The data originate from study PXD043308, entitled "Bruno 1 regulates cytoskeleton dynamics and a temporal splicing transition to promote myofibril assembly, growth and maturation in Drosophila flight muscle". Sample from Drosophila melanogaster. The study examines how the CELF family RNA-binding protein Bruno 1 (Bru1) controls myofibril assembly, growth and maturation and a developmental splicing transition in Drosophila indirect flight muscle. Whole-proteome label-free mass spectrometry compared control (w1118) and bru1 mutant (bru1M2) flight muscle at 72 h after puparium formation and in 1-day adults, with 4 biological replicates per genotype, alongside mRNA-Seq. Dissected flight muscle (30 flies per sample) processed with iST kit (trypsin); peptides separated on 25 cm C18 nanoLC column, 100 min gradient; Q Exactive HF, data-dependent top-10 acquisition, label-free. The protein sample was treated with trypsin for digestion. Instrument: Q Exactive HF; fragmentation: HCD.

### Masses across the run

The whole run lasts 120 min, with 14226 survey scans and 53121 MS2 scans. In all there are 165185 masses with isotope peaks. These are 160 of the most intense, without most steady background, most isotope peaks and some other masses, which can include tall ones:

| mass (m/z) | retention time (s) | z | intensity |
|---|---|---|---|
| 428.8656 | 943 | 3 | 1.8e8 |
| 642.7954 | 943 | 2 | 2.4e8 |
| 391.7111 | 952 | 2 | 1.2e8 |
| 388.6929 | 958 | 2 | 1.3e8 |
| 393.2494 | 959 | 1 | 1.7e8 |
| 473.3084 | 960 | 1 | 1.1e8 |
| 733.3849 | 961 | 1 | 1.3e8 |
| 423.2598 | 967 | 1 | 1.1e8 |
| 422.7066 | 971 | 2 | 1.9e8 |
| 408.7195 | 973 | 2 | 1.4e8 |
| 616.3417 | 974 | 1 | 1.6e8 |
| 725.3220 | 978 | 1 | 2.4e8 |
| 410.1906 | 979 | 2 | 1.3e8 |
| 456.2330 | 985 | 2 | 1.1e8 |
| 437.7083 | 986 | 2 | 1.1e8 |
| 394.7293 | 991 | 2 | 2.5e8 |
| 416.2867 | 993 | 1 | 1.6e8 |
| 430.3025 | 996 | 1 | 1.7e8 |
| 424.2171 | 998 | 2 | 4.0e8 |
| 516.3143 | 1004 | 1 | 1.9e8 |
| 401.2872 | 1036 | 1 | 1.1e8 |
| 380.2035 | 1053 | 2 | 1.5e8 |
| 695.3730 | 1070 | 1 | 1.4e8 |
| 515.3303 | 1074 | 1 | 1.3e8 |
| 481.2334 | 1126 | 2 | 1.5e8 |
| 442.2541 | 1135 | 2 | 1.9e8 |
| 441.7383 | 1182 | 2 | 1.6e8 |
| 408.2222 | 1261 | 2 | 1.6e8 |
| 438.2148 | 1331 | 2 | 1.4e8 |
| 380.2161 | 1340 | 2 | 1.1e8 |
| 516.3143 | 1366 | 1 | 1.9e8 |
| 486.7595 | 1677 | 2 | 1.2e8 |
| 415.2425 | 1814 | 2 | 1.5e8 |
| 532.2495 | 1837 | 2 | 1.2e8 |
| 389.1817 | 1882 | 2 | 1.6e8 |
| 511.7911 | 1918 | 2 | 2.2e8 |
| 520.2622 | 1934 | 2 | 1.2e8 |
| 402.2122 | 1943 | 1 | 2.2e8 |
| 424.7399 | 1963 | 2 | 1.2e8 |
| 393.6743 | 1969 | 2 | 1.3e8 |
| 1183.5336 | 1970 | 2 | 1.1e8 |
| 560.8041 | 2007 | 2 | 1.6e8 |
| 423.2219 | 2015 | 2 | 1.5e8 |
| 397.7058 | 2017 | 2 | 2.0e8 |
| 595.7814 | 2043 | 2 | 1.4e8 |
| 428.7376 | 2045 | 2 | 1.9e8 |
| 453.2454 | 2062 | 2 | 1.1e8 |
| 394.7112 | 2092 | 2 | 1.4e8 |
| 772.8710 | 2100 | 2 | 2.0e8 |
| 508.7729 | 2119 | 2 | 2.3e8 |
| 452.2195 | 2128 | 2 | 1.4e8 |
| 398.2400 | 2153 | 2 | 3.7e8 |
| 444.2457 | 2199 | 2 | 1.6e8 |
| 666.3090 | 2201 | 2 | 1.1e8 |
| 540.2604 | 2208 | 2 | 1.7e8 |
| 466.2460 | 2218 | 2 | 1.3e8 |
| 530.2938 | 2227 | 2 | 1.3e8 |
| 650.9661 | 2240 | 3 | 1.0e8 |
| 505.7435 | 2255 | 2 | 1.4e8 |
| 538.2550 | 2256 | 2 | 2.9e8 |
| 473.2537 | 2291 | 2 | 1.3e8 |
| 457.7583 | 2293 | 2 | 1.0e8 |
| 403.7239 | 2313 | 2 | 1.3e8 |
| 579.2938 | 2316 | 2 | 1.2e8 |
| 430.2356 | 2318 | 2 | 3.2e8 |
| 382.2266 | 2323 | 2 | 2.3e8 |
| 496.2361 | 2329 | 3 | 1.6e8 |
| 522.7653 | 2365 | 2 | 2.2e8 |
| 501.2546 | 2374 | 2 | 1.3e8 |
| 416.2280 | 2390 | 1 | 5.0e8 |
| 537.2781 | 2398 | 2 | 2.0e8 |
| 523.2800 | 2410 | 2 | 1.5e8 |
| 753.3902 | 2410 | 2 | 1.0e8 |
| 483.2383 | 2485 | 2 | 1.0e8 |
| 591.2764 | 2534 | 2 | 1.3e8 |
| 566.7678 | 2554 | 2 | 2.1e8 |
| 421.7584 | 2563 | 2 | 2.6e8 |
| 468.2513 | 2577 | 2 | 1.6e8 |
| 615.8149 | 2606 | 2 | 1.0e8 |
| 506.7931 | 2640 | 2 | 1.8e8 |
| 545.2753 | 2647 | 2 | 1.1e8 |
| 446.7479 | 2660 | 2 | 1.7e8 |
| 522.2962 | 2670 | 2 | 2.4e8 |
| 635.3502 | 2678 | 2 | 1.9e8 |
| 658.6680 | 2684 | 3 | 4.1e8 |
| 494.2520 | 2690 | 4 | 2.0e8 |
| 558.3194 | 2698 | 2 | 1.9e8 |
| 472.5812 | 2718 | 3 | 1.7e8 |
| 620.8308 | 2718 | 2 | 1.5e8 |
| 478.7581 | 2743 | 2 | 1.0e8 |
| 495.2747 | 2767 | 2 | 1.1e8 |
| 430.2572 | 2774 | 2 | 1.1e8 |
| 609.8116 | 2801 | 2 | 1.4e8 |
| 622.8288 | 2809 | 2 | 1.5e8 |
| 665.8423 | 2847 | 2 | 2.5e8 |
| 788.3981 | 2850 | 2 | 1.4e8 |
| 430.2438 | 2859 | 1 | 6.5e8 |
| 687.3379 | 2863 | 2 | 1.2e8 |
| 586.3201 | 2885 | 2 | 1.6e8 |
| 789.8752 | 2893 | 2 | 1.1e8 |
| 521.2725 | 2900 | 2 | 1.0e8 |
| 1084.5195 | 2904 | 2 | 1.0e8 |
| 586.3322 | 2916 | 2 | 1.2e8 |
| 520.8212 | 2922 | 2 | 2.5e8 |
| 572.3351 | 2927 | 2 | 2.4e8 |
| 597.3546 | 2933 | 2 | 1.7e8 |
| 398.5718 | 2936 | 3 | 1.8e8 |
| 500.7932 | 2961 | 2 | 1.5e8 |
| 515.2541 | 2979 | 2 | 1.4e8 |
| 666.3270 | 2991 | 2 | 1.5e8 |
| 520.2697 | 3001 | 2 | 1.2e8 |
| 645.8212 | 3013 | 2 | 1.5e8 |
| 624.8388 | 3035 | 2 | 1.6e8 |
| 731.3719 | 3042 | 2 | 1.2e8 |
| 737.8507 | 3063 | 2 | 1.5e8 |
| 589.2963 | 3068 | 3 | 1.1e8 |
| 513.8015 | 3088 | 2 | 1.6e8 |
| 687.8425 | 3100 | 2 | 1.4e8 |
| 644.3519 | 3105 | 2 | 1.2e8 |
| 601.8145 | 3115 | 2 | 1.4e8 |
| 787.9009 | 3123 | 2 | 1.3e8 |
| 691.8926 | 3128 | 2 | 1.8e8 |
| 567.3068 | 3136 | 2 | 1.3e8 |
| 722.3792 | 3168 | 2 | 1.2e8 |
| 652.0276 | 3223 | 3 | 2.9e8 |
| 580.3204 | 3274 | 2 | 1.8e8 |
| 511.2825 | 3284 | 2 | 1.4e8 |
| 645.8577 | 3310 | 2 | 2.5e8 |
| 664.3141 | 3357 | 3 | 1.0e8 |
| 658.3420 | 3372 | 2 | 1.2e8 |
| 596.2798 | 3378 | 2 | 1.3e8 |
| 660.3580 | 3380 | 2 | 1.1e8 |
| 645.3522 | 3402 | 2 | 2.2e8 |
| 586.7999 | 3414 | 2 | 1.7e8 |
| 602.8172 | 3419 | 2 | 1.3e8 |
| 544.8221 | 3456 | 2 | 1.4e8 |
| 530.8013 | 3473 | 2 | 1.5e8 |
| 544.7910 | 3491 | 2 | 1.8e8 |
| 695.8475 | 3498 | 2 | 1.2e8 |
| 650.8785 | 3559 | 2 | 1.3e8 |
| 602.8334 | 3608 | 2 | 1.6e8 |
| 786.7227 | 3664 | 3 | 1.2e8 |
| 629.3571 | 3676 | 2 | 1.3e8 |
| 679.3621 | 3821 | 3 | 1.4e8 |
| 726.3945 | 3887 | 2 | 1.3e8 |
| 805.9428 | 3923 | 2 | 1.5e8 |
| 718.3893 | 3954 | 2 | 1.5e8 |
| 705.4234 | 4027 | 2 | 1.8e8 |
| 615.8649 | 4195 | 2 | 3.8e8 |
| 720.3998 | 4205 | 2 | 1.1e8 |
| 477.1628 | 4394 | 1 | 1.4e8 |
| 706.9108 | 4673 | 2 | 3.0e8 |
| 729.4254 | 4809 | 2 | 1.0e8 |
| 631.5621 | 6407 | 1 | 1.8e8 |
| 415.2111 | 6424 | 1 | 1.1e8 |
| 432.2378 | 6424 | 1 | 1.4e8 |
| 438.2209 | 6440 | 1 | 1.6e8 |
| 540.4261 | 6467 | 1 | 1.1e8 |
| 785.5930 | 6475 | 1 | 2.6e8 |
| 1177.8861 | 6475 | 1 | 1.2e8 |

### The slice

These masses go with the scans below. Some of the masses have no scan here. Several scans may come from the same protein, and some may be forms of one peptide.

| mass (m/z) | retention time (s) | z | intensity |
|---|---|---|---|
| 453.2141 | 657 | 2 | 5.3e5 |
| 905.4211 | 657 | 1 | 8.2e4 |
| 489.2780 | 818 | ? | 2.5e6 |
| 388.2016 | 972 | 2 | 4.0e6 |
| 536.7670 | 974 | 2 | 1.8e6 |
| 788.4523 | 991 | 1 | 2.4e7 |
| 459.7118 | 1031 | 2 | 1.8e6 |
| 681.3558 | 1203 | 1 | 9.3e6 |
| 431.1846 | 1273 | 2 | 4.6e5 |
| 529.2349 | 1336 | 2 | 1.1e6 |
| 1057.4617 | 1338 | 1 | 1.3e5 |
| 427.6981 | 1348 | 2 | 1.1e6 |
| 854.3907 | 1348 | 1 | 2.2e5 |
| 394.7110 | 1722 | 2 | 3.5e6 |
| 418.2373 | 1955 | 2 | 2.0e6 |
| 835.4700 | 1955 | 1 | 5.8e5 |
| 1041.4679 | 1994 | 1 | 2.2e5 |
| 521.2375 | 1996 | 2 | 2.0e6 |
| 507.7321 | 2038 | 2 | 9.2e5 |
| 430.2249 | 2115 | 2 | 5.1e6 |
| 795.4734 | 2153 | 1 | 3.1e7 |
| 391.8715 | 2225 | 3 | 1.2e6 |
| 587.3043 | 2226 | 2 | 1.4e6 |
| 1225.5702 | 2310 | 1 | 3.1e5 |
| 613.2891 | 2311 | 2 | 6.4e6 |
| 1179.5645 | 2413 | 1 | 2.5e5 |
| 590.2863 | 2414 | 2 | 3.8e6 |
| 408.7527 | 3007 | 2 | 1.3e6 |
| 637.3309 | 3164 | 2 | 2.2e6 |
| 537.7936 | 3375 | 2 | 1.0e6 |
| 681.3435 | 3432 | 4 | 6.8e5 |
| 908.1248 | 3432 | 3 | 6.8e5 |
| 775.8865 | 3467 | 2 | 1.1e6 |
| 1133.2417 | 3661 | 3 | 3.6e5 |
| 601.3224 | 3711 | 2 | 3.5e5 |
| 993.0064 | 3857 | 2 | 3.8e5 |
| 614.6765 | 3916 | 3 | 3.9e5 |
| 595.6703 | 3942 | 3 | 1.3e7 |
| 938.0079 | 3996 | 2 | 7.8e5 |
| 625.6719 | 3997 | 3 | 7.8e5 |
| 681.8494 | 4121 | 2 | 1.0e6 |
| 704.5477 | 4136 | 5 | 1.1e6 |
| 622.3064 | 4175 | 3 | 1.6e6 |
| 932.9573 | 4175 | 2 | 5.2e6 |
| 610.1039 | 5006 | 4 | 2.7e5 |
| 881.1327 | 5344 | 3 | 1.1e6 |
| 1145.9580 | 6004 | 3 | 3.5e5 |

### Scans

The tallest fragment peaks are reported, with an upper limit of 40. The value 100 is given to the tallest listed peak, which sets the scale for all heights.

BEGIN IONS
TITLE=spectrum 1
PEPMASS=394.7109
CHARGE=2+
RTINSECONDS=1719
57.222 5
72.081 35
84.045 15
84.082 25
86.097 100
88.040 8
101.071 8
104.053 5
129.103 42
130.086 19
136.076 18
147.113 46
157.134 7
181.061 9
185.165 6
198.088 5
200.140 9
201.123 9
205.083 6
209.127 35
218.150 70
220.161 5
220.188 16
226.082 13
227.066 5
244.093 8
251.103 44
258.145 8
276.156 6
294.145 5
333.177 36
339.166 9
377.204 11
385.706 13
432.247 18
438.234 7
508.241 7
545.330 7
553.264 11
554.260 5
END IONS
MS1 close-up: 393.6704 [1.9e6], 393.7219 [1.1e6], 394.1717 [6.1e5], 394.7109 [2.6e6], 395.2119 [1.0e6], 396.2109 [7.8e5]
Top candidate: QDLVDAK
P(correct): 99%
Protein: Mitochondrial transcription factor A, isoform B (TFAM, Q86BR8)
Fragment matches: 72.081 is immonium V, 84.045 is immonium Q-NH3, 84.082 is immonium K-NH3, 86.097 is immonium L/I, 88.040 is immonium D, 101.071 is a1, 129.103 is y1-H2O, 130.086 is y1-NH3, 147.113 is y1, 200.140 is y2-H2O, 201.123 is y2-NH3, 218.150 is y2, 226.082 is b2-H2O, 227.066 is b2-NH3, 244.093 is b2, 333.177 is y3, 339.166 is b3-H2O, 385.706 is parent-H2O^2, 432.247 is y4, 438.234 is b4-H2O, 545.330 is y5, 553.264 is b5-H2O

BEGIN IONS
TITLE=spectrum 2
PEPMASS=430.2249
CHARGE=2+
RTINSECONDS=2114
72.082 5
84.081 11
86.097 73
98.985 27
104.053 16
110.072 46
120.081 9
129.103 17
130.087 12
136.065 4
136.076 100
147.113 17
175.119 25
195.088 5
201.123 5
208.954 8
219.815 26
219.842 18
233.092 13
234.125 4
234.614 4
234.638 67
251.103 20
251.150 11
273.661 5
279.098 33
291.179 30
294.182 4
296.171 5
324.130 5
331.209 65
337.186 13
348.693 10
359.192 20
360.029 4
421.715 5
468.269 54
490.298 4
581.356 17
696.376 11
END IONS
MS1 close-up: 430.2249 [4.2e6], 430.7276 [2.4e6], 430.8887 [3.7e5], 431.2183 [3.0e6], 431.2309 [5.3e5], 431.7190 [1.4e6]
Top candidate: YDLHGVR
P(correct): 99%
Protein: Protein clueless (clu, A1ZAB5)
Fragment matches: 72.082 is immonium V, 86.097 is immonium L/I, 110.072 is immonium H, 136.076 is immonium Y, 175.119 is y1, 195.088 is int HG, 234.638 is y4^2, 251.103 is a2, 251.150 is int LH, 279.098 is b2, 291.179 is y5^2, 331.209 is y3, 348.693 is y6^2, 421.715 is parent-NH3^2, 468.269 is y4, 581.356 is y5, 696.376 is y6

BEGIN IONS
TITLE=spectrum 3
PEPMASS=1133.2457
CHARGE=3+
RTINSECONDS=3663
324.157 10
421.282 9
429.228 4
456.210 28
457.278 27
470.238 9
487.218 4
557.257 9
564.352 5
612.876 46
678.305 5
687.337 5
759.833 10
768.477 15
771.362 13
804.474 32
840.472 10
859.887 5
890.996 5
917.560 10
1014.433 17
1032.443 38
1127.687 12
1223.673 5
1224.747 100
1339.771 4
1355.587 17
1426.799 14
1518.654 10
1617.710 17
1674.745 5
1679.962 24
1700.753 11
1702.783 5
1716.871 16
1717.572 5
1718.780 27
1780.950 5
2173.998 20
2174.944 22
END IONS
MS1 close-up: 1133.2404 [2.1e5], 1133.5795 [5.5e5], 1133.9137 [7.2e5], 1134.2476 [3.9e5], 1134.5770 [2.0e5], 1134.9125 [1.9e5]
Top candidate: TRPDSVDC(cam)TPPEYVTPGVSDPPILPLHPNVK
P(correct): 99%
Protein: Protein clueless (clu, A1ZAB5)
Fragment matches: 324.157 is int PPE, 421.282 is int PPIL, 456.210 is int PGVSD, 457.278 is y4, 470.238 is b4, 487.218 is int PPEY, 557.257 is b5, 564.352 is y10^2, 612.876 is y11^2, 678.305 is b12^2, 687.337 is int PPEYVT, 759.833 is b13^2, 771.362 is b7, 804.474 is y7, 840.472 is y16^2, 859.887 is b15^2, 890.996 is y17^2, 917.560 is y8, 1014.433 is b9-H2O, 1032.443 is b9, 1127.687 is y10, 1224.747 is y11, 1339.771 is y12, 1355.587 is b12, 1426.799 is y13, 1518.654 is b13, 1617.710 is b14, 1679.962 is y16, 1700.753 is b15-H2O, 1718.780 is b15, 2173.998 is b20

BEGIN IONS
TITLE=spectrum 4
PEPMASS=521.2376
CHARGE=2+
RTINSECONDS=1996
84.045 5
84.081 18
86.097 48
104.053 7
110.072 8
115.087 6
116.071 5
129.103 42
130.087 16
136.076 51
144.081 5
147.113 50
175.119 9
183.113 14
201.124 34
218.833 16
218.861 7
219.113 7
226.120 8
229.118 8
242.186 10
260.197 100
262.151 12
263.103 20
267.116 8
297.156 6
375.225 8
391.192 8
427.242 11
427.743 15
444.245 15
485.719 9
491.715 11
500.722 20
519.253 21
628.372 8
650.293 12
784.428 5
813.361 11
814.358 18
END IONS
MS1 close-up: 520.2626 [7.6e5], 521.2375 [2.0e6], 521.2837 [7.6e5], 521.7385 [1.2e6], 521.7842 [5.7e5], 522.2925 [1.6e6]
Top candidate: EVYMQESR
P(correct): 99%
Protein: Mitochondrial transcription factor A, isoform B (TFAM, Q86BR8)
Fragment matches: 84.045 is immonium E-H2O, 104.053 is immonium M, 136.076 is immonium Y, 175.119 is y1, 201.124 is a2, 229.118 is b2, 262.151 is y2, 391.192 is y3, 519.253 is y4, 650.293 is y5, 813.361 is y6

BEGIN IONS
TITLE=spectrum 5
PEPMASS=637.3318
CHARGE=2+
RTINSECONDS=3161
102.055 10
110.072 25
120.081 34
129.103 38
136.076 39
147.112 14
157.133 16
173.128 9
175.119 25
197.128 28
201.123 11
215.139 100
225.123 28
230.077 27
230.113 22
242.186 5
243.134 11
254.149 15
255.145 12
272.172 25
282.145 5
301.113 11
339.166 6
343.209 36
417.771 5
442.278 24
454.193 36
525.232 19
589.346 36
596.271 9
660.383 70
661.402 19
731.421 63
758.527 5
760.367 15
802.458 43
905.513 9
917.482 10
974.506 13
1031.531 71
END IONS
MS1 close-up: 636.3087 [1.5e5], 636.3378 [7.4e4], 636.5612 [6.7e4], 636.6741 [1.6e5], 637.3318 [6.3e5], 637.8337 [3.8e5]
Top candidate: ELGGDAAAFVAPR
P(correct): 99%
Protein: Protein clueless (clu, A1ZAB5)
Fragment matches: 102.055 is a1, 120.081 is immonium F, 175.119 is y1, 215.139 is a2, 225.123 is b2-H2O, 230.077 is int GGD, 243.134 is b2, 255.145 is y2-NH3, 272.172 is y2, 282.145 is b3-H2O, 301.113 is int GGDA, 339.166 is b4-H2O, 343.209 is y3, 442.278 is y4, 454.193 is b5-H2O, 525.232 is b6-H2O, 589.346 is y5, 596.271 is b7-H2O, 660.383 is y6, 731.421 is y7, 802.458 is y8, 917.482 is y9, 974.506 is y10, 1031.531 is y11

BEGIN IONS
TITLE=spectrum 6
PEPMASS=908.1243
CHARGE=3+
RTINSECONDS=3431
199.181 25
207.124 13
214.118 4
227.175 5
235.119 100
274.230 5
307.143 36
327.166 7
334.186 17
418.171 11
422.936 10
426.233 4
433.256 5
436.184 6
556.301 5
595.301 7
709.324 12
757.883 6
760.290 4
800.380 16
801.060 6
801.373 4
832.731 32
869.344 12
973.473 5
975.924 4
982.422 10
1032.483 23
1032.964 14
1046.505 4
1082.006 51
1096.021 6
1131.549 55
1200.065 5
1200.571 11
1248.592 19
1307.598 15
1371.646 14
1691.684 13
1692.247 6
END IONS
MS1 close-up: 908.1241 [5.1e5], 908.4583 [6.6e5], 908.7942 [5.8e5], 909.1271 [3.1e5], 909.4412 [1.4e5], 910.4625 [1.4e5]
Top candidate: ILPHVVLNERDEPVELC(cam)SSVEC(cam)K
P(correct): 99%
Protein: Protein clueless (clu, A1ZAB5)
Fragment matches: 199.181 is a2, 207.124 is int PH-CO, 227.175 is b2, 235.119 is int PH, 307.143 is y2, 334.186 is int PHV, 418.171 is y3-H2O, 433.256 is int PHVV, 436.184 is y3, 709.324 is y6, 800.380 is y20^3, 832.731 is y21^3, 869.344 is y7, 975.924 is y16^2, 982.422 is y8, 1032.483 is y17^2, 1082.006 is y18^2, 1131.549 is y19^2, 1200.065 is y20^2, 1200.571 is y20^2+i, 1248.592 is y21^2, 1307.598 is y11

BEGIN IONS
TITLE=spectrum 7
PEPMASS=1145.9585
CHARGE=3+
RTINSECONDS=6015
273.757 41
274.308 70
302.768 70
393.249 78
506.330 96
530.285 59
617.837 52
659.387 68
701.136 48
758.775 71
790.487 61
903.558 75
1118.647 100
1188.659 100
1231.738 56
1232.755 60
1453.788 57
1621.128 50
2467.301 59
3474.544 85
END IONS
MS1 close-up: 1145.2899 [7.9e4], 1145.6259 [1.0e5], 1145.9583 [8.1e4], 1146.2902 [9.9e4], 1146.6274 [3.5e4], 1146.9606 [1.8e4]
Top candidate: LTSDLPPIHITPPSMGSVLDMLNTINGILFVK as its M+2 isotope
P(correct): 90%
Protein: Protein clueless (clu, A1ZAB5)
Fragment matches: 393.249 is y3, 506.330 is y4, 530.285 is b5, 659.387 is int PPIHIT, 790.487 is y7, 903.558 is y8, 1118.647 is y10, 1188.659 is b11, 1231.738 is y11

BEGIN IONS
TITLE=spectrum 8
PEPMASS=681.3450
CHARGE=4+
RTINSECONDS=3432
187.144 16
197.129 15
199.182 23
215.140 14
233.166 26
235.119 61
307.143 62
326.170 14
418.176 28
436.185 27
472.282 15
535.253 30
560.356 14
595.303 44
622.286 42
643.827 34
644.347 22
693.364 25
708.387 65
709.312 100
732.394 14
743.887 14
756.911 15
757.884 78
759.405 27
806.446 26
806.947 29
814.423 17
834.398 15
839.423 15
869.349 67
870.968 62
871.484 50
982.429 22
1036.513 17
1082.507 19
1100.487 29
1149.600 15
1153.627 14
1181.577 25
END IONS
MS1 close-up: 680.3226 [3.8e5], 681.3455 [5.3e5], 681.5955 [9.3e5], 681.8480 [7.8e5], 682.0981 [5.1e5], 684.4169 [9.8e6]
Same neutral mass as scan 6, in a different charge state and at about the same time. Shared peaks include scan 6's y2, y3, y6, y7 and y8.
Top candidate: ILPHVVLNERDEPVELC(cam)SSVEC(cam)K
P(correct): 99%
Protein: Protein clueless (clu, A1ZAB5)
Fragment matches: 197.129 is int PV, 199.182 is a2, 235.119 is int PH, 307.143 is y2, 326.170 is int EPV, 418.176 is y3-H2O, 436.185 is y3, 535.253 is y4, 560.356 is b5, 622.286 is y5, 708.387 is b12^2, 709.312 is y6, 756.911 is b13^2, 806.446 is b14^2, 806.947 is b14^2+i, 869.349 is y7, 870.968 is b15^2, 982.429 is y8

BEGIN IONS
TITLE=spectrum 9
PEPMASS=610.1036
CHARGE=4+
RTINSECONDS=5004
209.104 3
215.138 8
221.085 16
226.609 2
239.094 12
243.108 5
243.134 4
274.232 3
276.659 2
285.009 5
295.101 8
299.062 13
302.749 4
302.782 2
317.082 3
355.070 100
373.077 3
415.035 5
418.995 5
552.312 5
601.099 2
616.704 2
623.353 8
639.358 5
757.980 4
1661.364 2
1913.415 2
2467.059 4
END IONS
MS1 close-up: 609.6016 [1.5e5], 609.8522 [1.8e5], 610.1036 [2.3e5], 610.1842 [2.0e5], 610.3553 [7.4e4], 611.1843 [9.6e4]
Top candidate: no reliable match

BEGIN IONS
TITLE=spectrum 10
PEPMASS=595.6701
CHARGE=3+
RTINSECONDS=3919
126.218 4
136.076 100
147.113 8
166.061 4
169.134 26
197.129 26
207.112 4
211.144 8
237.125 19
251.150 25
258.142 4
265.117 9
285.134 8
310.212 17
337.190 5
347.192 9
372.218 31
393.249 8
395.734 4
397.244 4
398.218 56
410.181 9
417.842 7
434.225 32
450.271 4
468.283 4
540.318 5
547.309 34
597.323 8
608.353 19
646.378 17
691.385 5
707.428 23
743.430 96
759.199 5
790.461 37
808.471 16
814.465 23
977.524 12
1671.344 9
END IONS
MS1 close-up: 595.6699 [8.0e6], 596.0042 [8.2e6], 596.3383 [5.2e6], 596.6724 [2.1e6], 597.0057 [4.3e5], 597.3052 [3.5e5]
Top candidate: IHFPLVTYAPVISAEK
P(correct): 99%
Protein: Tubulin alpha-3 chain (alphaTub84D, P06605) (or a close relative)
Fragment matches: 136.076 is immonium Y, 147.113 is y1, 169.134 is int PV-CO, 197.129 is int PV, 211.144 is int PL, 237.125 is int TY-CO, 251.150 is b2, 258.142 is y2-H2O, 265.117 is int TY, 285.134 is int HF, 310.212 is int PLV, 347.192 is y3, 372.218 is y7^2, 395.734 is b7-H2O^2, 397.244 is int PVIS, 398.218 is b3, 434.225 is y4, 468.283 is int PVISA, 547.309 is y5, 597.323 is int PVISAE, 608.353 is b5, 646.378 is y6, 707.428 is b6, 743.430 is y7, 790.461 is b7-H2O, 808.471 is b7, 814.465 is y8, 977.524 is y9

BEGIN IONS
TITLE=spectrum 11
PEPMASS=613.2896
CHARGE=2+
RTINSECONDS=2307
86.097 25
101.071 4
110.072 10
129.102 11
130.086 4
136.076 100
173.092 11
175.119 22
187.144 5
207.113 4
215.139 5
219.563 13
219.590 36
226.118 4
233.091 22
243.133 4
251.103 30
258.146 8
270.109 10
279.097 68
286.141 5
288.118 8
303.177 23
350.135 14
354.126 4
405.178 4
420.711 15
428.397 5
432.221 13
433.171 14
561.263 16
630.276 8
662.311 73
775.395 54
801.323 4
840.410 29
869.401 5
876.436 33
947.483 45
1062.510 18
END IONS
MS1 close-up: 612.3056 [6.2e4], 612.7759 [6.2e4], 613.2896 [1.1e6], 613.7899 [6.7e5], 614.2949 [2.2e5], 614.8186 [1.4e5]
Top candidate: YDATLTEEQR
P(correct): 99%
Protein: Mitochondrial transcription factor A, isoform B (TFAM, Q86BR8)
Fragment matches: 86.097 is immonium L/I, 101.071 is immonium Q, 136.076 is immonium Y, 173.092 is int AT, 175.119 is y1, 187.144 is int TL-CO, 215.139 is int TL, 251.103 is a2, 270.109 is int DAT-H2O, 279.097 is b2, 288.118 is int DAT, 303.177 is y2, 350.135 is b3, 432.221 is y3, 433.171 is b4-H2O, 561.263 is y4, 662.311 is y5, 775.395 is y6, 876.436 is y7, 947.483 is y8, 1062.510 is y9

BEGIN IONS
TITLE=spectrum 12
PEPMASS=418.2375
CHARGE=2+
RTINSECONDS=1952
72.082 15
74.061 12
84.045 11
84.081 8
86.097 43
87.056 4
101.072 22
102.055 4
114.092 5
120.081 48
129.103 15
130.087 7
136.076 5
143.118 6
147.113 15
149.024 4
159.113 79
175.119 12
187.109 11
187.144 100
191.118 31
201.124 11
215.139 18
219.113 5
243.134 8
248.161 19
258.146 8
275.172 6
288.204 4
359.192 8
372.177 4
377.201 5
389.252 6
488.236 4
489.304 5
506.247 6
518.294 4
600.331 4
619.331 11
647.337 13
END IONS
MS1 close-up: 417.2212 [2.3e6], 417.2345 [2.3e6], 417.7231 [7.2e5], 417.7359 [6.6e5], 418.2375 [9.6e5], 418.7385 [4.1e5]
Top candidate: AFQTIQK
P(correct): 90%
Protein: Protein clueless (clu, A1ZAB5)
Fragment matches: 74.061 is immonium T, 84.045 is immonium Q-NH3, 84.081 is immonium K-NH3, 86.097 is immonium L/I, 101.072 is immonium Q, 120.081 is immonium F, 129.103 is y1-H2O, 130.087 is y1-NH3, 147.113 is y1, 191.118 is a2, 219.113 is b2, 258.146 is y2-NH3, 275.172 is y2, 489.304 is y4, 600.331 is y5-NH3

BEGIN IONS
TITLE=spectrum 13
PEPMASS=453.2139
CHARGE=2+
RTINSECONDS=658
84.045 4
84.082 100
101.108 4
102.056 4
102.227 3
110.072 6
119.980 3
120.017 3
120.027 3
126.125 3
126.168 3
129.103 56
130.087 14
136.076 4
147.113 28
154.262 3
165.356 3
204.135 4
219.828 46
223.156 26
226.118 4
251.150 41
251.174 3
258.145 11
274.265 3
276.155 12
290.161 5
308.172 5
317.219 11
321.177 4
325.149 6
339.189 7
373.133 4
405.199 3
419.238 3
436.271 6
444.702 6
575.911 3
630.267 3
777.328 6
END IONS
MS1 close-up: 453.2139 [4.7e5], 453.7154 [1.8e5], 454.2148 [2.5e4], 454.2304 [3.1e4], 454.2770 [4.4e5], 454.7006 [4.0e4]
Top candidate: KNEEEEK
P(correct): 95%
Protein: Protein clueless (clu, A1ZAB5)
Fragment matches: 84.045 is immonium E-H2O, 84.082 is immonium K-NH3, 101.108 is a1, 102.056 is immonium E, 129.103 is y1-H2O, 130.087 is y1-NH3, 147.113 is y1, 226.118 is b2-NH3, 258.145 is y2-H2O, 276.155 is y2, 405.199 is y3, 444.702 is parent-NH3^2, 630.267 is b5, 777.328 is y6

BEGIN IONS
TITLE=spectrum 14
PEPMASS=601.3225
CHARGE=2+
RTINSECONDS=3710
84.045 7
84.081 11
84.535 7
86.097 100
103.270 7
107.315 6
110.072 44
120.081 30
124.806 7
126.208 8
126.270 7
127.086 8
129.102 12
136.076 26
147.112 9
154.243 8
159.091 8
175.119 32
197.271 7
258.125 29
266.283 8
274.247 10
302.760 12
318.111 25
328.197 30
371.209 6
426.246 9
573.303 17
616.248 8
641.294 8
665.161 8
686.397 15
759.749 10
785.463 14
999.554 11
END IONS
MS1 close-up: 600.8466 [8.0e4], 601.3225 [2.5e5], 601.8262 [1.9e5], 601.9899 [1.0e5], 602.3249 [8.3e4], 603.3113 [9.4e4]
Top candidate: AMDVVLFGPPR
P(correct): 99%
Protein: Stromal interaction molecule homolog (Stim, P83094)
Fragment matches: 86.097 is immonium L/I, 120.081 is immonium F, 175.119 is y1, 318.111 is b3, 426.246 is y4, 686.397 is y6, 785.463 is y7, 999.554 is y9

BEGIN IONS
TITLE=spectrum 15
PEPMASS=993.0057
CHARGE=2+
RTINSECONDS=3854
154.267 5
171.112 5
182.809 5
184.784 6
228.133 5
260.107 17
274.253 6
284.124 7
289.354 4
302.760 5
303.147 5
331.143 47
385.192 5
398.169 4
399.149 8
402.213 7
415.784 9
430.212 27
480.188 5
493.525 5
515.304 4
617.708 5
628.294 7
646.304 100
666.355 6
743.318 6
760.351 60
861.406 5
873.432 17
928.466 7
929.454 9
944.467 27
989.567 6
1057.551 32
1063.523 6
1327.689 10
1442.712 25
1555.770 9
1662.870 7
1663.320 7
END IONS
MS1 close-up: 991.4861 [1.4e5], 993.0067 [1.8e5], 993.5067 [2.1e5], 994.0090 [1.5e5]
Top candidate: GAMAVIDGNVLAINPGEDTK
P(correct): 99%
Protein: Protein clueless (clu, A1ZAB5)
Fragment matches: 171.112 is int AV, 228.133 is int IN, 260.107 is b3, 284.124 is int PGE, 303.147 is a4, 331.143 is b4, 398.169 is int NPGE, 399.149 is int PGED, 430.212 is b5, 628.294 is y6-H2O, 646.304 is y6, 743.318 is y7-NH3, 760.351 is y7, 873.432 is y8, 944.467 is y9, 1057.551 is y10, 1327.689 is y13, 1442.712 is y14

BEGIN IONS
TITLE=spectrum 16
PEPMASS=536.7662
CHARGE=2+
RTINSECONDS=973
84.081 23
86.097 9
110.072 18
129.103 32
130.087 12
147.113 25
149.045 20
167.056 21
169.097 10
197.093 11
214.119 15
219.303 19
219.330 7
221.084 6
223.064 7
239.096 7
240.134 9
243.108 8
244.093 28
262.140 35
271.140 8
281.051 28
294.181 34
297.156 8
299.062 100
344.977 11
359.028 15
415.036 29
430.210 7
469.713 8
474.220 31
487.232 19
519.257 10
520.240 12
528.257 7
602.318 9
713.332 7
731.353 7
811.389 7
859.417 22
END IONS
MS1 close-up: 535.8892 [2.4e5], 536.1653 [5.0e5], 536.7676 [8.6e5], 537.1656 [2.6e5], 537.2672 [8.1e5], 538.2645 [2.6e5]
Top candidate: VNGAEKPDDK
P(correct): 99%
Protein: Protein clueless (clu, A1ZAB5)
Fragment matches: 84.081 is immonium K-NH3, 129.103 is y1-H2O, 130.087 is y1-NH3, 147.113 is y1, 197.093 is b2-NH3, 214.119 is b2, 243.108 is int NGA, 262.140 is y2, 271.140 is b3, 430.210 is y8^2, 474.220 is y4, 487.232 is y9^2, 528.257 is parent-NH3^2, 602.318 is y5, 731.353 is y6, 811.389 is b8, 859.417 is y8

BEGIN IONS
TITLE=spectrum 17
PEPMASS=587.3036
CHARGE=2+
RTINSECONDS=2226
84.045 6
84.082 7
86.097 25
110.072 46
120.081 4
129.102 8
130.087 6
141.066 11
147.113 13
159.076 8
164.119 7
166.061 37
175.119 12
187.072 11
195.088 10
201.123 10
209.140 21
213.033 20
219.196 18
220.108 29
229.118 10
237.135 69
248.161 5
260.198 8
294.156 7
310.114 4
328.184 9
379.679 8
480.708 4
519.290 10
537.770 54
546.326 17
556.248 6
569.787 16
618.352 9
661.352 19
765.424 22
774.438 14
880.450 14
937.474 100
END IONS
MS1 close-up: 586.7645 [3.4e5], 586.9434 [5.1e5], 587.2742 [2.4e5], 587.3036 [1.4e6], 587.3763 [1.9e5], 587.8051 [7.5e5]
Top candidate: VHGDFVTAATR
P(correct): 99%
Protein: Protein clueless (clu, A1ZAB5)
Fragment matches: 110.072 is immonium H, 120.081 is immonium F, 175.119 is y1, 195.088 is int HG, 201.123 is int VT, 209.140 is a2, 237.135 is b2, 294.156 is b3, 310.114 is int HGD, 519.290 is y5, 537.770 is y10^2, 556.248 is b5, 618.352 is y6, 765.424 is y7, 880.450 is y8, 937.474 is y9

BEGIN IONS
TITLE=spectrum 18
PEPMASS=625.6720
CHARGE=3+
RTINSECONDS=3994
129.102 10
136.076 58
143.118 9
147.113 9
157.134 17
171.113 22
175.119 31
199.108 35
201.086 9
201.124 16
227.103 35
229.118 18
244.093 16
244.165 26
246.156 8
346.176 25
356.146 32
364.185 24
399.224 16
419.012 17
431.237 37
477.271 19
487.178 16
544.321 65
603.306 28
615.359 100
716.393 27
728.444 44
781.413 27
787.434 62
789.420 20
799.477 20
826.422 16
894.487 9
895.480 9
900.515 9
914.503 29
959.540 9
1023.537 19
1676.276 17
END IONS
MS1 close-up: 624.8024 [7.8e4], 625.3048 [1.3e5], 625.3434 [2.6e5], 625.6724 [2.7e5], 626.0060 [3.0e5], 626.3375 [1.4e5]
Top candidate: LSYLLGDAQDALAIQQR
P(correct): 99%
Protein: Protein clueless (clu, A1ZAB5)
Fragment matches: 136.076 is immonium Y, 143.118 is int LG-CO, 171.113 is int LG, 175.119 is y1, 201.124 is b2, 244.093 is int QD, 346.176 is b3-H2O, 364.185 is b3, 399.224 is int LLGD, 431.237 is y3, 477.271 is b4, 544.321 is y4, 615.359 is y5, 728.444 is y6, 799.477 is y7, 914.503 is y8

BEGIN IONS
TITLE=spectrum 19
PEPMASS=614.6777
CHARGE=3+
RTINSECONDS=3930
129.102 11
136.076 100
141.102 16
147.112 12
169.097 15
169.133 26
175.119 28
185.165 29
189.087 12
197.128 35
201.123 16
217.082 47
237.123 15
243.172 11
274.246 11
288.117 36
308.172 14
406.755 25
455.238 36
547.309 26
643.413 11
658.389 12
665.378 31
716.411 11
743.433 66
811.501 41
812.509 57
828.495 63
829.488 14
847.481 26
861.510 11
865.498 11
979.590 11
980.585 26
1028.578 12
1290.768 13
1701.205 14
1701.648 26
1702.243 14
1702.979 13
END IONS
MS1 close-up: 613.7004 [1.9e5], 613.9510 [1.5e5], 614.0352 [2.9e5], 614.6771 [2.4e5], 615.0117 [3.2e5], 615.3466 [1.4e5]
Top candidate: IH(cam)FPLVTYAPVISAEK
P(correct): 20%
Alternative assignments: (cam)-IHFPLVTYAPVISAEK [15%]; none of these [65%]
Same sequence; the site is what is uncertain.
Protein: Tubulin alpha-3 chain (alphaTub84D, P06605) (or a close relative), if the peptide is right
Fragment matches (best match): 129.102 is y1-H2O, 136.076 is immonium Y, 147.112 is y1, 288.117 is int SAE, 308.172 is b2, 455.238 is b3, 547.309 is y5, 665.378 is b5, 743.433 is y7, 847.481 is b7-H2O, 865.498 is b7

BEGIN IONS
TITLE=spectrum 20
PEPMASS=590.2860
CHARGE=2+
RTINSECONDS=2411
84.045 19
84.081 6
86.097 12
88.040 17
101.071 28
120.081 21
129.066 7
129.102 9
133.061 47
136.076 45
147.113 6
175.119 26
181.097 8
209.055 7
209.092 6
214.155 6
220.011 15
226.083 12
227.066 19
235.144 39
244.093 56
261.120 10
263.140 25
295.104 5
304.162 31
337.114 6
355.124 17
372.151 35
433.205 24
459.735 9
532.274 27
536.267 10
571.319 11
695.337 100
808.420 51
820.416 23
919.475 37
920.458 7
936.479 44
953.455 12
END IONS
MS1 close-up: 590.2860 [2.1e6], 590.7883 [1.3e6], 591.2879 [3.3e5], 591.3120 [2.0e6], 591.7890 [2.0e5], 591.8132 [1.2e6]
Top candidate: DQQIYVEER
P(correct): 99%
Protein: Mitochondrial transcription factor A, isoform B (TFAM, Q86BR8)
Fragment matches: 84.045 is immonium E-H2O, 86.097 is immonium L/I, 88.040 is a1, 101.071 is immonium Q, 136.076 is immonium Y, 175.119 is y1, 226.083 is b2-H2O, 227.066 is b2-NH3, 235.144 is int YV-CO, 244.093 is b2, 263.140 is int YV, 304.162 is y2, 355.124 is b3-NH3, 372.151 is b3, 433.205 is y3, 459.735 is y7-H2O^2, 532.274 is y4, 695.337 is y5, 808.420 is y6, 936.479 is y7

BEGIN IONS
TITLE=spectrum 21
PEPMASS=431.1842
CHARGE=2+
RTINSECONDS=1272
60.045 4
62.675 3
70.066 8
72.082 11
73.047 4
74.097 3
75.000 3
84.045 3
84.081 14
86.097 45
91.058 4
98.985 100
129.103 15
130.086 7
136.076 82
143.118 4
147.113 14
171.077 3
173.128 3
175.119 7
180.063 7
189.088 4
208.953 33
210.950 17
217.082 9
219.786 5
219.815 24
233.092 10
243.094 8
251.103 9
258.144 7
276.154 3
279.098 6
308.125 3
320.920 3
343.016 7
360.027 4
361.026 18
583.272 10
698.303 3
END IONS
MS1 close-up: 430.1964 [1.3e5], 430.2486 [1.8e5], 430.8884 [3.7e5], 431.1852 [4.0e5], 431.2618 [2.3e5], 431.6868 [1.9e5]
Top candidate: YDSGYEK
P(correct): 99%
Protein: Stromal interaction molecule homolog (Stim, P83094)
Fragment matches: 60.045 is immonium S, 84.045 is immonium E-H2O, 84.081 is immonium K-NH3, 129.103 is y1-H2O, 130.086 is y1-NH3, 136.076 is immonium Y, 147.113 is y1, 251.103 is a2, 258.144 is y2-H2O, 276.154 is y2, 279.098 is b2, 308.125 is int SGY, 583.272 is y5, 698.303 is y6

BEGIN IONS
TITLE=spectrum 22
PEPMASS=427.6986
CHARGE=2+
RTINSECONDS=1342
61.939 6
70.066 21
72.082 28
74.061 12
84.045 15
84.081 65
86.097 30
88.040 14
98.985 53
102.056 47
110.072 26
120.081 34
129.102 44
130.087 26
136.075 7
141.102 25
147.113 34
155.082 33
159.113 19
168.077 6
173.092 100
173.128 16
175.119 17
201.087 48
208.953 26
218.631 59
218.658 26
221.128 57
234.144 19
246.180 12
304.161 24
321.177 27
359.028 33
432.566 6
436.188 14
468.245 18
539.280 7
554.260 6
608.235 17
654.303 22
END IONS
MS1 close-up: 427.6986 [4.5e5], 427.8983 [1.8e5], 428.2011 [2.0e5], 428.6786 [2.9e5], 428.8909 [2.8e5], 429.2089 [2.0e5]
Top candidate: AEDAFSSK
P(correct): 99%
Protein: Protein clueless (clu, A1ZAB5)
Fragment matches: 84.045 is immonium E-H2O, 84.081 is immonium K-NH3, 88.040 is immonium D, 102.056 is immonium E, 120.081 is immonium F, 129.102 is y1-H2O, 130.087 is y1-NH3, 147.113 is y1, 173.092 is a2, 201.087 is b2, 234.144 is y2, 321.177 is y3, 468.245 is y4, 539.280 is y5, 654.303 is y6

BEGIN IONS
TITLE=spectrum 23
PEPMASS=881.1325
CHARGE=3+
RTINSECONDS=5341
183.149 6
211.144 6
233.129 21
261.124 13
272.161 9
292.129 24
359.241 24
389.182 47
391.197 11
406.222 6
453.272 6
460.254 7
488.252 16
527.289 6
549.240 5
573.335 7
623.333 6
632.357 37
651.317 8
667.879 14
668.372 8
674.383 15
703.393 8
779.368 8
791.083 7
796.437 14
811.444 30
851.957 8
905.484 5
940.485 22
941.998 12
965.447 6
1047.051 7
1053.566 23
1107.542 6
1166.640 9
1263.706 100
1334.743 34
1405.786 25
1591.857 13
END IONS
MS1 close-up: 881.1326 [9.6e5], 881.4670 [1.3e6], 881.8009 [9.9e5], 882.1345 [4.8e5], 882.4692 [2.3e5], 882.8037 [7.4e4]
Top candidate: VATPYQVYQWAAPILEHTVDAIR
P(correct): 99%
Protein: Protein clueless (clu, A1ZAB5)
Fragment matches: 183.149 is int PI-CO, 211.144 is int PI, 233.129 is int PY-CO, 261.124 is int PY, 272.161 is b3, 292.129 is int YQ, 359.241 is y3, 389.182 is int PYQ, 391.197 is int YQV, 406.222 is y7^2, 453.272 is int PILE, 488.252 is int PYQV, 527.289 is y9^2, 573.335 is y5, 632.357 is y11^2, 651.317 is int PYQVY, 667.879 is y12^2, 674.383 is y6, 703.393 is y13^2, 779.368 is int PYQVYQ, 796.437 is y14^2, 811.444 is y7, 851.957 is y15-NH3^2, 940.485 is y8, 941.998 is y16^2, 1047.051 is y18-NH3^2, 1053.566 is y9, 1166.640 is y10, 1263.706 is y11, 1334.743 is y12, 1405.786 is y13, 1591.857 is y14

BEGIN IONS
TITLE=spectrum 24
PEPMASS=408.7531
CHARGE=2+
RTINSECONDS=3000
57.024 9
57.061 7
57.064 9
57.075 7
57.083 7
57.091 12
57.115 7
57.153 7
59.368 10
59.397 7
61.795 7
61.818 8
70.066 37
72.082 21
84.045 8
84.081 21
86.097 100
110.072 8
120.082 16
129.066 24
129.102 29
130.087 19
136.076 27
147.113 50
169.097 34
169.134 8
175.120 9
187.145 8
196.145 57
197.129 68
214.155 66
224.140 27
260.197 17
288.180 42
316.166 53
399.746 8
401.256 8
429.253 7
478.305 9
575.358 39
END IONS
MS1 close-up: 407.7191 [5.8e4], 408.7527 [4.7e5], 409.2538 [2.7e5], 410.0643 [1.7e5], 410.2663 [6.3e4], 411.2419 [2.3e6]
Top candidate: QIPAFIK
P(correct): 90%
Protein: Protein clueless (clu, A1ZAB5) (or a close relative)
Fragment matches: 70.066 is immonium P, 84.045 is immonium Q-NH3, 84.081 is immonium K-NH3, 86.097 is immonium L/I, 120.082 is immonium F, 129.102 is y1-H2O, 130.087 is y1-NH3, 147.113 is y1, 169.097 is int PA, 214.155 is a2, 224.140 is b2-H2O, 260.197 is y2, 288.180 is y5^2, 316.166 is int PAF, 399.746 is parent-H2O^2, 429.253 is int IPAF, 478.305 is y4, 575.358 is y5

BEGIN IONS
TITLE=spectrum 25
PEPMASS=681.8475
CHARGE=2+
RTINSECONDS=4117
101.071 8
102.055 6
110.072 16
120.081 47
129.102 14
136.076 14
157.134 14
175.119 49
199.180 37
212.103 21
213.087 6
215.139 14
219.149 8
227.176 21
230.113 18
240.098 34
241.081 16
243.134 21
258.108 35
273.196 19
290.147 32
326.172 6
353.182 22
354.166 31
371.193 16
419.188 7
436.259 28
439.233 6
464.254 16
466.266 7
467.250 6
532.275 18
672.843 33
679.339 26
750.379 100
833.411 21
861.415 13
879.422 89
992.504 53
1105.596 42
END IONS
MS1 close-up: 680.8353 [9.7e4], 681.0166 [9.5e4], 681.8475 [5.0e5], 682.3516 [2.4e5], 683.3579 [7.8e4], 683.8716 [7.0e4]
Top candidate: QELLEAFIEDR
P(correct): 99%
Protein: Protein clueless (clu, A1ZAB5)
Fragment matches: 101.071 is a1, 102.055 is immonium E, 120.081 is immonium F, 175.119 is y1, 199.180 is int LL-CO, 215.139 is int EL-CO, 227.176 is int LL, 230.113 is a2, 240.098 is b2-H2O, 241.081 is b2-NH3, 243.134 is int EL, 258.108 is b2, 290.147 is y2, 353.182 is b3-H2O, 354.166 is b3-NH3, 371.193 is b3, 419.188 is y3, 466.266 is b4-H2O, 467.250 is b4-NH3, 532.275 is y4, 672.843 is parent-H2O^2, 679.339 is y5, 750.379 is y6, 861.415 is y7-H2O, 879.422 is y7, 992.504 is y8, 1105.596 is y9

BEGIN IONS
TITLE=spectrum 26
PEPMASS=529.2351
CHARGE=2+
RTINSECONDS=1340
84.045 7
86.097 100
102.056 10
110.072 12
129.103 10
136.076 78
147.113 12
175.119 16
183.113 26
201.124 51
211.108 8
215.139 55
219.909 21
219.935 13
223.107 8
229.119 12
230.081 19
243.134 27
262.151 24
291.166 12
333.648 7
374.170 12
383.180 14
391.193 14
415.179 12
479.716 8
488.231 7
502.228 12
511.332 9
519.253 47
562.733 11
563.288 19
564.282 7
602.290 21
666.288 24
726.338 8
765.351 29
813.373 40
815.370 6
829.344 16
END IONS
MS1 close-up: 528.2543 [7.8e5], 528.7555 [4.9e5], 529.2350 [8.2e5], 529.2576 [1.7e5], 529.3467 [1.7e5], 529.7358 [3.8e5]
Relative to scan 4, the neutral mass is about 15.99 Da heavier. The peaks in common include scan 4's b2, y1, y2, y3 and y4. Shifted by that mass: that scan's y5 to 666.288, y6 to 829.344.
Top candidate: EVYM(ox)QESR
P(correct): 99%
Protein: Mitochondrial transcription factor A, isoform B (TFAM, Q86BR8)
Fragment matches: 84.045 is immonium E-H2O, 102.056 is a1, 136.076 is immonium Y, 175.119 is y1, 201.124 is a2, 211.108 is b2-H2O, 229.119 is b2, 262.151 is y2, 333.648 is y5^2, 374.170 is b3-H2O, 383.180 is y6-CH4SO^2, 391.193 is y3, 415.179 is y6^2, 502.228 is y4-NH3, 519.253 is y4, 602.290 is y5-CH4SO, 666.288 is y5, 765.351 is y6-CH4SO, 829.344 is y6

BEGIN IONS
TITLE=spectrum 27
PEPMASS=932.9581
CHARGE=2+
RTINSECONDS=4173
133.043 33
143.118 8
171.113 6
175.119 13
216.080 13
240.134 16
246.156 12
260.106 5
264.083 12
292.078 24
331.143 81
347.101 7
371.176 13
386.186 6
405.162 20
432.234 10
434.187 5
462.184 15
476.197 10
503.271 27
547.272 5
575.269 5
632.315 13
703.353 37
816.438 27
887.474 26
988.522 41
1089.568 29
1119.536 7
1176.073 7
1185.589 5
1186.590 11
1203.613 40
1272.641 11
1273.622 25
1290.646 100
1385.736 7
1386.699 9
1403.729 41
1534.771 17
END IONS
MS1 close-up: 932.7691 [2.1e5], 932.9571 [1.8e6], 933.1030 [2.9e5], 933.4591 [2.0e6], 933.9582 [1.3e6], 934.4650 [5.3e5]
Top candidate: AVC(cam)MLSNTTAIAEAWAR
P(correct): 99%
Protein: Tubulin alpha-3 chain (alphaTub84D, P06605) (or a close relative)
Fragment matches: 133.043 is immonium C(cam), 143.118 is a2, 171.113 is b2, 175.119 is y1, 246.156 is y2, 260.106 is int VC(cam), 264.083 is int C(cam)M-CO, 292.078 is int C(cam)M, 331.143 is b3, 405.162 is int C(cam)ML, 432.234 is y3, 434.187 is a4, 462.184 is b4, 503.271 is y4, 547.272 is a5, 575.269 is b5, 632.315 is y5, 703.353 is y6, 816.438 is y7, 887.474 is y8, 988.522 is y9, 1089.568 is y10, 1186.590 is y11-NH3, 1203.613 is y11, 1272.641 is y12-H2O, 1273.622 is y12-NH3, 1290.646 is y12, 1386.699 is y13-NH3, 1403.729 is y13, 1534.771 is y14

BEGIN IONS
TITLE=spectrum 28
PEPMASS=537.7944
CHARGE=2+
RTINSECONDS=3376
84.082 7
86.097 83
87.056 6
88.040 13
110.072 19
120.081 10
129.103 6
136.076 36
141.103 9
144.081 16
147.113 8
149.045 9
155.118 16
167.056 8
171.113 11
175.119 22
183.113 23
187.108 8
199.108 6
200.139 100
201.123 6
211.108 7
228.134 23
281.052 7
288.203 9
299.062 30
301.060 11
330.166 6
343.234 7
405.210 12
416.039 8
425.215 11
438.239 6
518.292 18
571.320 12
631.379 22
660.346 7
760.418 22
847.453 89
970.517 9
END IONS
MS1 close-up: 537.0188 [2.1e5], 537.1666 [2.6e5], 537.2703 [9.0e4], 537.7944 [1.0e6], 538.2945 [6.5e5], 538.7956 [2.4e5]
Top candidate: NLSELLTER
P(correct): 99%
Protein: a variant or close relative of Band 7 protein CG42540 (CG42540, Q9VZA4)
Fragment matches: 86.097 is immonium L/I, 87.056 is a1, 175.119 is y1, 183.113 is int LS-H2O, 200.139 is a2, 201.123 is int LS, 211.108 is b2-NH3, 228.134 is b2, 330.166 is int LSE, 405.210 is y3, 518.292 is y4, 631.379 is y5, 760.418 is y6, 847.453 is y7

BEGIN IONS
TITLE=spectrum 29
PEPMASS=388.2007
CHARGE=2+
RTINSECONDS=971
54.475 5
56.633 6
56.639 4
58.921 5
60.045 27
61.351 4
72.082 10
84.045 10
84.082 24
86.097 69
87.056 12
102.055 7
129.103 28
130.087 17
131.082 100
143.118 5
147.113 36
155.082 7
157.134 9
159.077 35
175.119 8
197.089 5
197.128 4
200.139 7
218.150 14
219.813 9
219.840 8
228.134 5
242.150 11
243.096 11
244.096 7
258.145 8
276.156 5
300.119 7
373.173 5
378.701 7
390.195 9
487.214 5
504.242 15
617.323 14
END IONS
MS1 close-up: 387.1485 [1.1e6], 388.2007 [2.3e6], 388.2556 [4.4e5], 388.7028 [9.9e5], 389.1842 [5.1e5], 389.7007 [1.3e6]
Top candidate: SALNNEK
P(correct): 99%
Protein: Protein clueless (clu, A1ZAB5)
Fragment matches: 60.045 is a1, 84.045 is immonium E-H2O, 84.082 is immonium K-NH3, 86.097 is immonium L/I, 87.056 is immonium N, 102.055 is immonium E, 129.103 is y1-H2O, 130.087 is y1-NH3, 131.082 is a2, 147.113 is y1, 159.077 is b2, 200.139 is int LN-CO, 228.134 is int LN, 258.145 is y2-H2O, 276.156 is y2, 373.173 is y3-NH3, 390.195 is y3, 487.214 is y4-NH3, 504.242 is y4, 617.323 is y5

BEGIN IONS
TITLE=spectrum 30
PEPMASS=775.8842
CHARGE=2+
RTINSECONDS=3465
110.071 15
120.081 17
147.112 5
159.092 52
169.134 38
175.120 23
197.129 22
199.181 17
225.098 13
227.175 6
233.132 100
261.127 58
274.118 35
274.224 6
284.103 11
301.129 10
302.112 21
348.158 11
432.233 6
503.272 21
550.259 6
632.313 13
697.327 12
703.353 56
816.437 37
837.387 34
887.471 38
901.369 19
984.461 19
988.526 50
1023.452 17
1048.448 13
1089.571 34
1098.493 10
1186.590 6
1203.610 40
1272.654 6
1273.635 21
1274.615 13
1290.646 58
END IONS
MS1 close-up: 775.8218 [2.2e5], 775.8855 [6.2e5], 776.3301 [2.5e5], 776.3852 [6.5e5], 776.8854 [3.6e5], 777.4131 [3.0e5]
Compared with scan 27, the neutral mass is about 314.15 Da lighter. The peaks in common include scan 27's y5, y6, y7, y8, y9, y10, y11 and y12. Moved by the same mass: that scan's b5 to 261.127 (b2 here).
Top candidate: M(ox)LSNTTAIAEAWAR
P(correct): 99%
Protein: Tubulin alpha-3 chain (alphaTub84D, P06605) (or a close relative)
Fragment matches: 159.092 is immonium W, 175.120 is y1, 197.129 is b2-CH4SO, 233.132 is a2, 261.127 is b2, 348.158 is b3, 432.233 is y3, 503.272 is y4, 632.313 is y5, 703.353 is y6, 816.437 is y7, 887.471 is y8, 988.526 is y9, 1089.571 is y10, 1186.590 is y11-NH3, 1203.610 is y11, 1273.635 is y12-NH3, 1290.646 is y12

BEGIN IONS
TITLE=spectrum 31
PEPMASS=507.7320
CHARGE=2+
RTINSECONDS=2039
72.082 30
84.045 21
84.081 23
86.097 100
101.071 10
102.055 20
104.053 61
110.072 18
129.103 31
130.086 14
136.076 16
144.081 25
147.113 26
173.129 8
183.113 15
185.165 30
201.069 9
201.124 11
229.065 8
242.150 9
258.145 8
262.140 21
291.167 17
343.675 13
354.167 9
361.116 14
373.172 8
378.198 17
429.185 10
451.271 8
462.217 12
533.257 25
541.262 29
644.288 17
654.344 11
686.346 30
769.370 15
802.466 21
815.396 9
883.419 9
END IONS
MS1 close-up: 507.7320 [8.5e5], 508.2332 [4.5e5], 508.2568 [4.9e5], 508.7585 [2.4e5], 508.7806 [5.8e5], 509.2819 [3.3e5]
Top candidate: MNDIYSSGK
P(correct): 99%
Protein: Protein clueless (clu, A1ZAB5)
Fragment matches: 84.081 is immonium K-NH3, 86.097 is immonium L/I, 104.053 is immonium M, 129.103 is y1-H2O, 130.086 is y1-NH3, 136.076 is immonium Y, 147.113 is y1, 229.065 is b2-NH3, 291.167 is y3, 361.116 is b3, 378.198 is y4, 541.262 is y5, 654.344 is y6, 769.370 is y7, 883.419 is y8

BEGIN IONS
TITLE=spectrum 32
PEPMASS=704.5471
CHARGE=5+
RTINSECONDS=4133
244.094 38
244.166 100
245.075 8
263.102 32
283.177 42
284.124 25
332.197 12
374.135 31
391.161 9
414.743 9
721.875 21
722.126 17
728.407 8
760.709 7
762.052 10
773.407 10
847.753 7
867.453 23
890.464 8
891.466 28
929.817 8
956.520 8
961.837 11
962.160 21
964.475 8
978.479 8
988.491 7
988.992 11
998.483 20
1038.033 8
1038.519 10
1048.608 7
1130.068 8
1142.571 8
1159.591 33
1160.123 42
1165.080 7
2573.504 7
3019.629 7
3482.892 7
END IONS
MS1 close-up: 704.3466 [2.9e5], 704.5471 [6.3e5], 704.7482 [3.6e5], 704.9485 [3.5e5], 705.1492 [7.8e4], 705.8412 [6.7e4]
Top candidate: no peptide assigned

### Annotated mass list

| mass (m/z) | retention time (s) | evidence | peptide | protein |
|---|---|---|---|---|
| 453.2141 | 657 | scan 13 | KNEEEEK | clu |
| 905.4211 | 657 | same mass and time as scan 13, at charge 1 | KNEEEEK | clu |
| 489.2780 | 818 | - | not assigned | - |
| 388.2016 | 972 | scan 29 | SALNNEK | clu |
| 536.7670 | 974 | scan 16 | VNGAEKPDDK | clu |
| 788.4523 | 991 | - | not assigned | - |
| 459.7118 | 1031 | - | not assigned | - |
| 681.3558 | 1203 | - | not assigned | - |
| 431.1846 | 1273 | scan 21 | YDSGYEK | Stim |
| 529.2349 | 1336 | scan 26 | EVYM(ox)QESR | TFAM |
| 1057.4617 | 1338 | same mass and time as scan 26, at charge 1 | EVYM(ox)QESR | TFAM |
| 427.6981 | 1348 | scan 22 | AEDAFSSK | clu |
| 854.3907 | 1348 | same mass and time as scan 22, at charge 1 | AEDAFSSK | clu |
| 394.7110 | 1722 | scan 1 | QDLVDAK | TFAM |
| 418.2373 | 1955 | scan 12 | AFQTIQK | clu |
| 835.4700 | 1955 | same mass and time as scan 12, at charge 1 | AFQTIQK | clu |
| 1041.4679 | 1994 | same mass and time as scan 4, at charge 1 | EVYMQESR | TFAM |
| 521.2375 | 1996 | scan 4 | EVYMQESR | TFAM |
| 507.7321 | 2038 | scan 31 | MNDIYSSGK | clu |
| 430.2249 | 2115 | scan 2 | YDLHGVR | clu |
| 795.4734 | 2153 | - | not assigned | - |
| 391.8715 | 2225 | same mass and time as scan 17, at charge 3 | VHGDFVTAATR | clu |
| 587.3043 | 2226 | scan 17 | VHGDFVTAATR | clu |
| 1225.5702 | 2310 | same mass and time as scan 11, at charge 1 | YDATLTEEQR | TFAM |
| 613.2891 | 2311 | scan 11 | YDATLTEEQR | TFAM |
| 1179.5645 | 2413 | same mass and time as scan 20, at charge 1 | DQQIYVEER | TFAM |
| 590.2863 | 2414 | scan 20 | DQQIYVEER | TFAM |
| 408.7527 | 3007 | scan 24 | QIPAFIK | clu (or a close relative) |
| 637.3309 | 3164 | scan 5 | ELGGDAAAFVAPR | clu |
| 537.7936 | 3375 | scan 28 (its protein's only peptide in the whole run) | NLSELLTER | a variant or close relative of CG42540 (rests on one peptide) |
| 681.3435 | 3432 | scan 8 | ILPHVVLNERDEPVELC(cam)SSVEC(cam)K | clu |
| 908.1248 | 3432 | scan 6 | ILPHVVLNERDEPVELC(cam)SSVEC(cam)K | clu |
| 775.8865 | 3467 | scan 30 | M(ox)LSNTTAIAEAWAR | alphaTub84D (or a close relative) |
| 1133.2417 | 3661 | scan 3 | TRPDSVDC(cam)TPPEYVTPGVSDPPILPLHPNVK | clu |
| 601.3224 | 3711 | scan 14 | AMDVVLFGPPR | Stim |
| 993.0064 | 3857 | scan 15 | GAMAVIDGNVLAINPGEDTK | clu |
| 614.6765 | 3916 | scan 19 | IH(cam)FPLVTYAPVISAEK (only a guess) | alphaTub84D (or a close relative), if the peptide is right |
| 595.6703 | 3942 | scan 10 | IHFPLVTYAPVISAEK | alphaTub84D (or a close relative) |
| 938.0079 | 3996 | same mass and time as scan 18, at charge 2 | LSYLLGDAQDALAIQQR | clu |
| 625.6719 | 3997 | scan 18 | LSYLLGDAQDALAIQQR | clu |
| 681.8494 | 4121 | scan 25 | QELLEAFIEDR | clu |
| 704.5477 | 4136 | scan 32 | not assigned | - |
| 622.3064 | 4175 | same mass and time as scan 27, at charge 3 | AVC(cam)MLSNTTAIAEAWAR | alphaTub84D (or a close relative) |
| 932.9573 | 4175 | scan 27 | AVC(cam)MLSNTTAIAEAWAR | alphaTub84D (or a close relative) |
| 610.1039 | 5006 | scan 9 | not assigned | - |
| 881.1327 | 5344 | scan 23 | VATPYQVYQWAAPILEHTVDAIR | clu |
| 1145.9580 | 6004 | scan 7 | LTSDLPPIHITPPSMGSVLDMLNTINGILFVK as its M+2 isotope | clu |

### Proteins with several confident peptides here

- Scans 1, 4, 11, 20 and 26: 4 peptides of Mitochondrial transcription factor A, isoform B (TFAM, Q86BR8). These scans cover residues 134-142, 145-154, 162-168 and 229-236 of its 284 residues.
- Scans 2, 3, 5, 6, 7, 8, 12, 13, 15, 16, 17, 18, 22, 23, 24, 25, 29 and 31: 17 peptides of Protein clueless (clu, A1ZAB5). These scans cover residues 266-296, 385-391, 402-432, 474-504, 527-546, 619-641, 695-705, 746-755, 758-764, 858-864, 1154-1170, 1289-1295 and 1333-1373 of its 1448 residues. 1 of the peptides could also come from a close relative.
- Scans 10, 27 and 30: 3 peptides of Tubulin alpha-3 chain (alphaTub84D, P06605). These scans cover residues 265-280 and 374-390 of its 450 residues. Each could also come from a close relative. Scan 19 may belong here too.
- Scans 14 and 21: 2 peptides of Stromal interaction molecule homolog (Stim, P83094). These scans cover residues 177-183 and 275-285 of its 570 residues.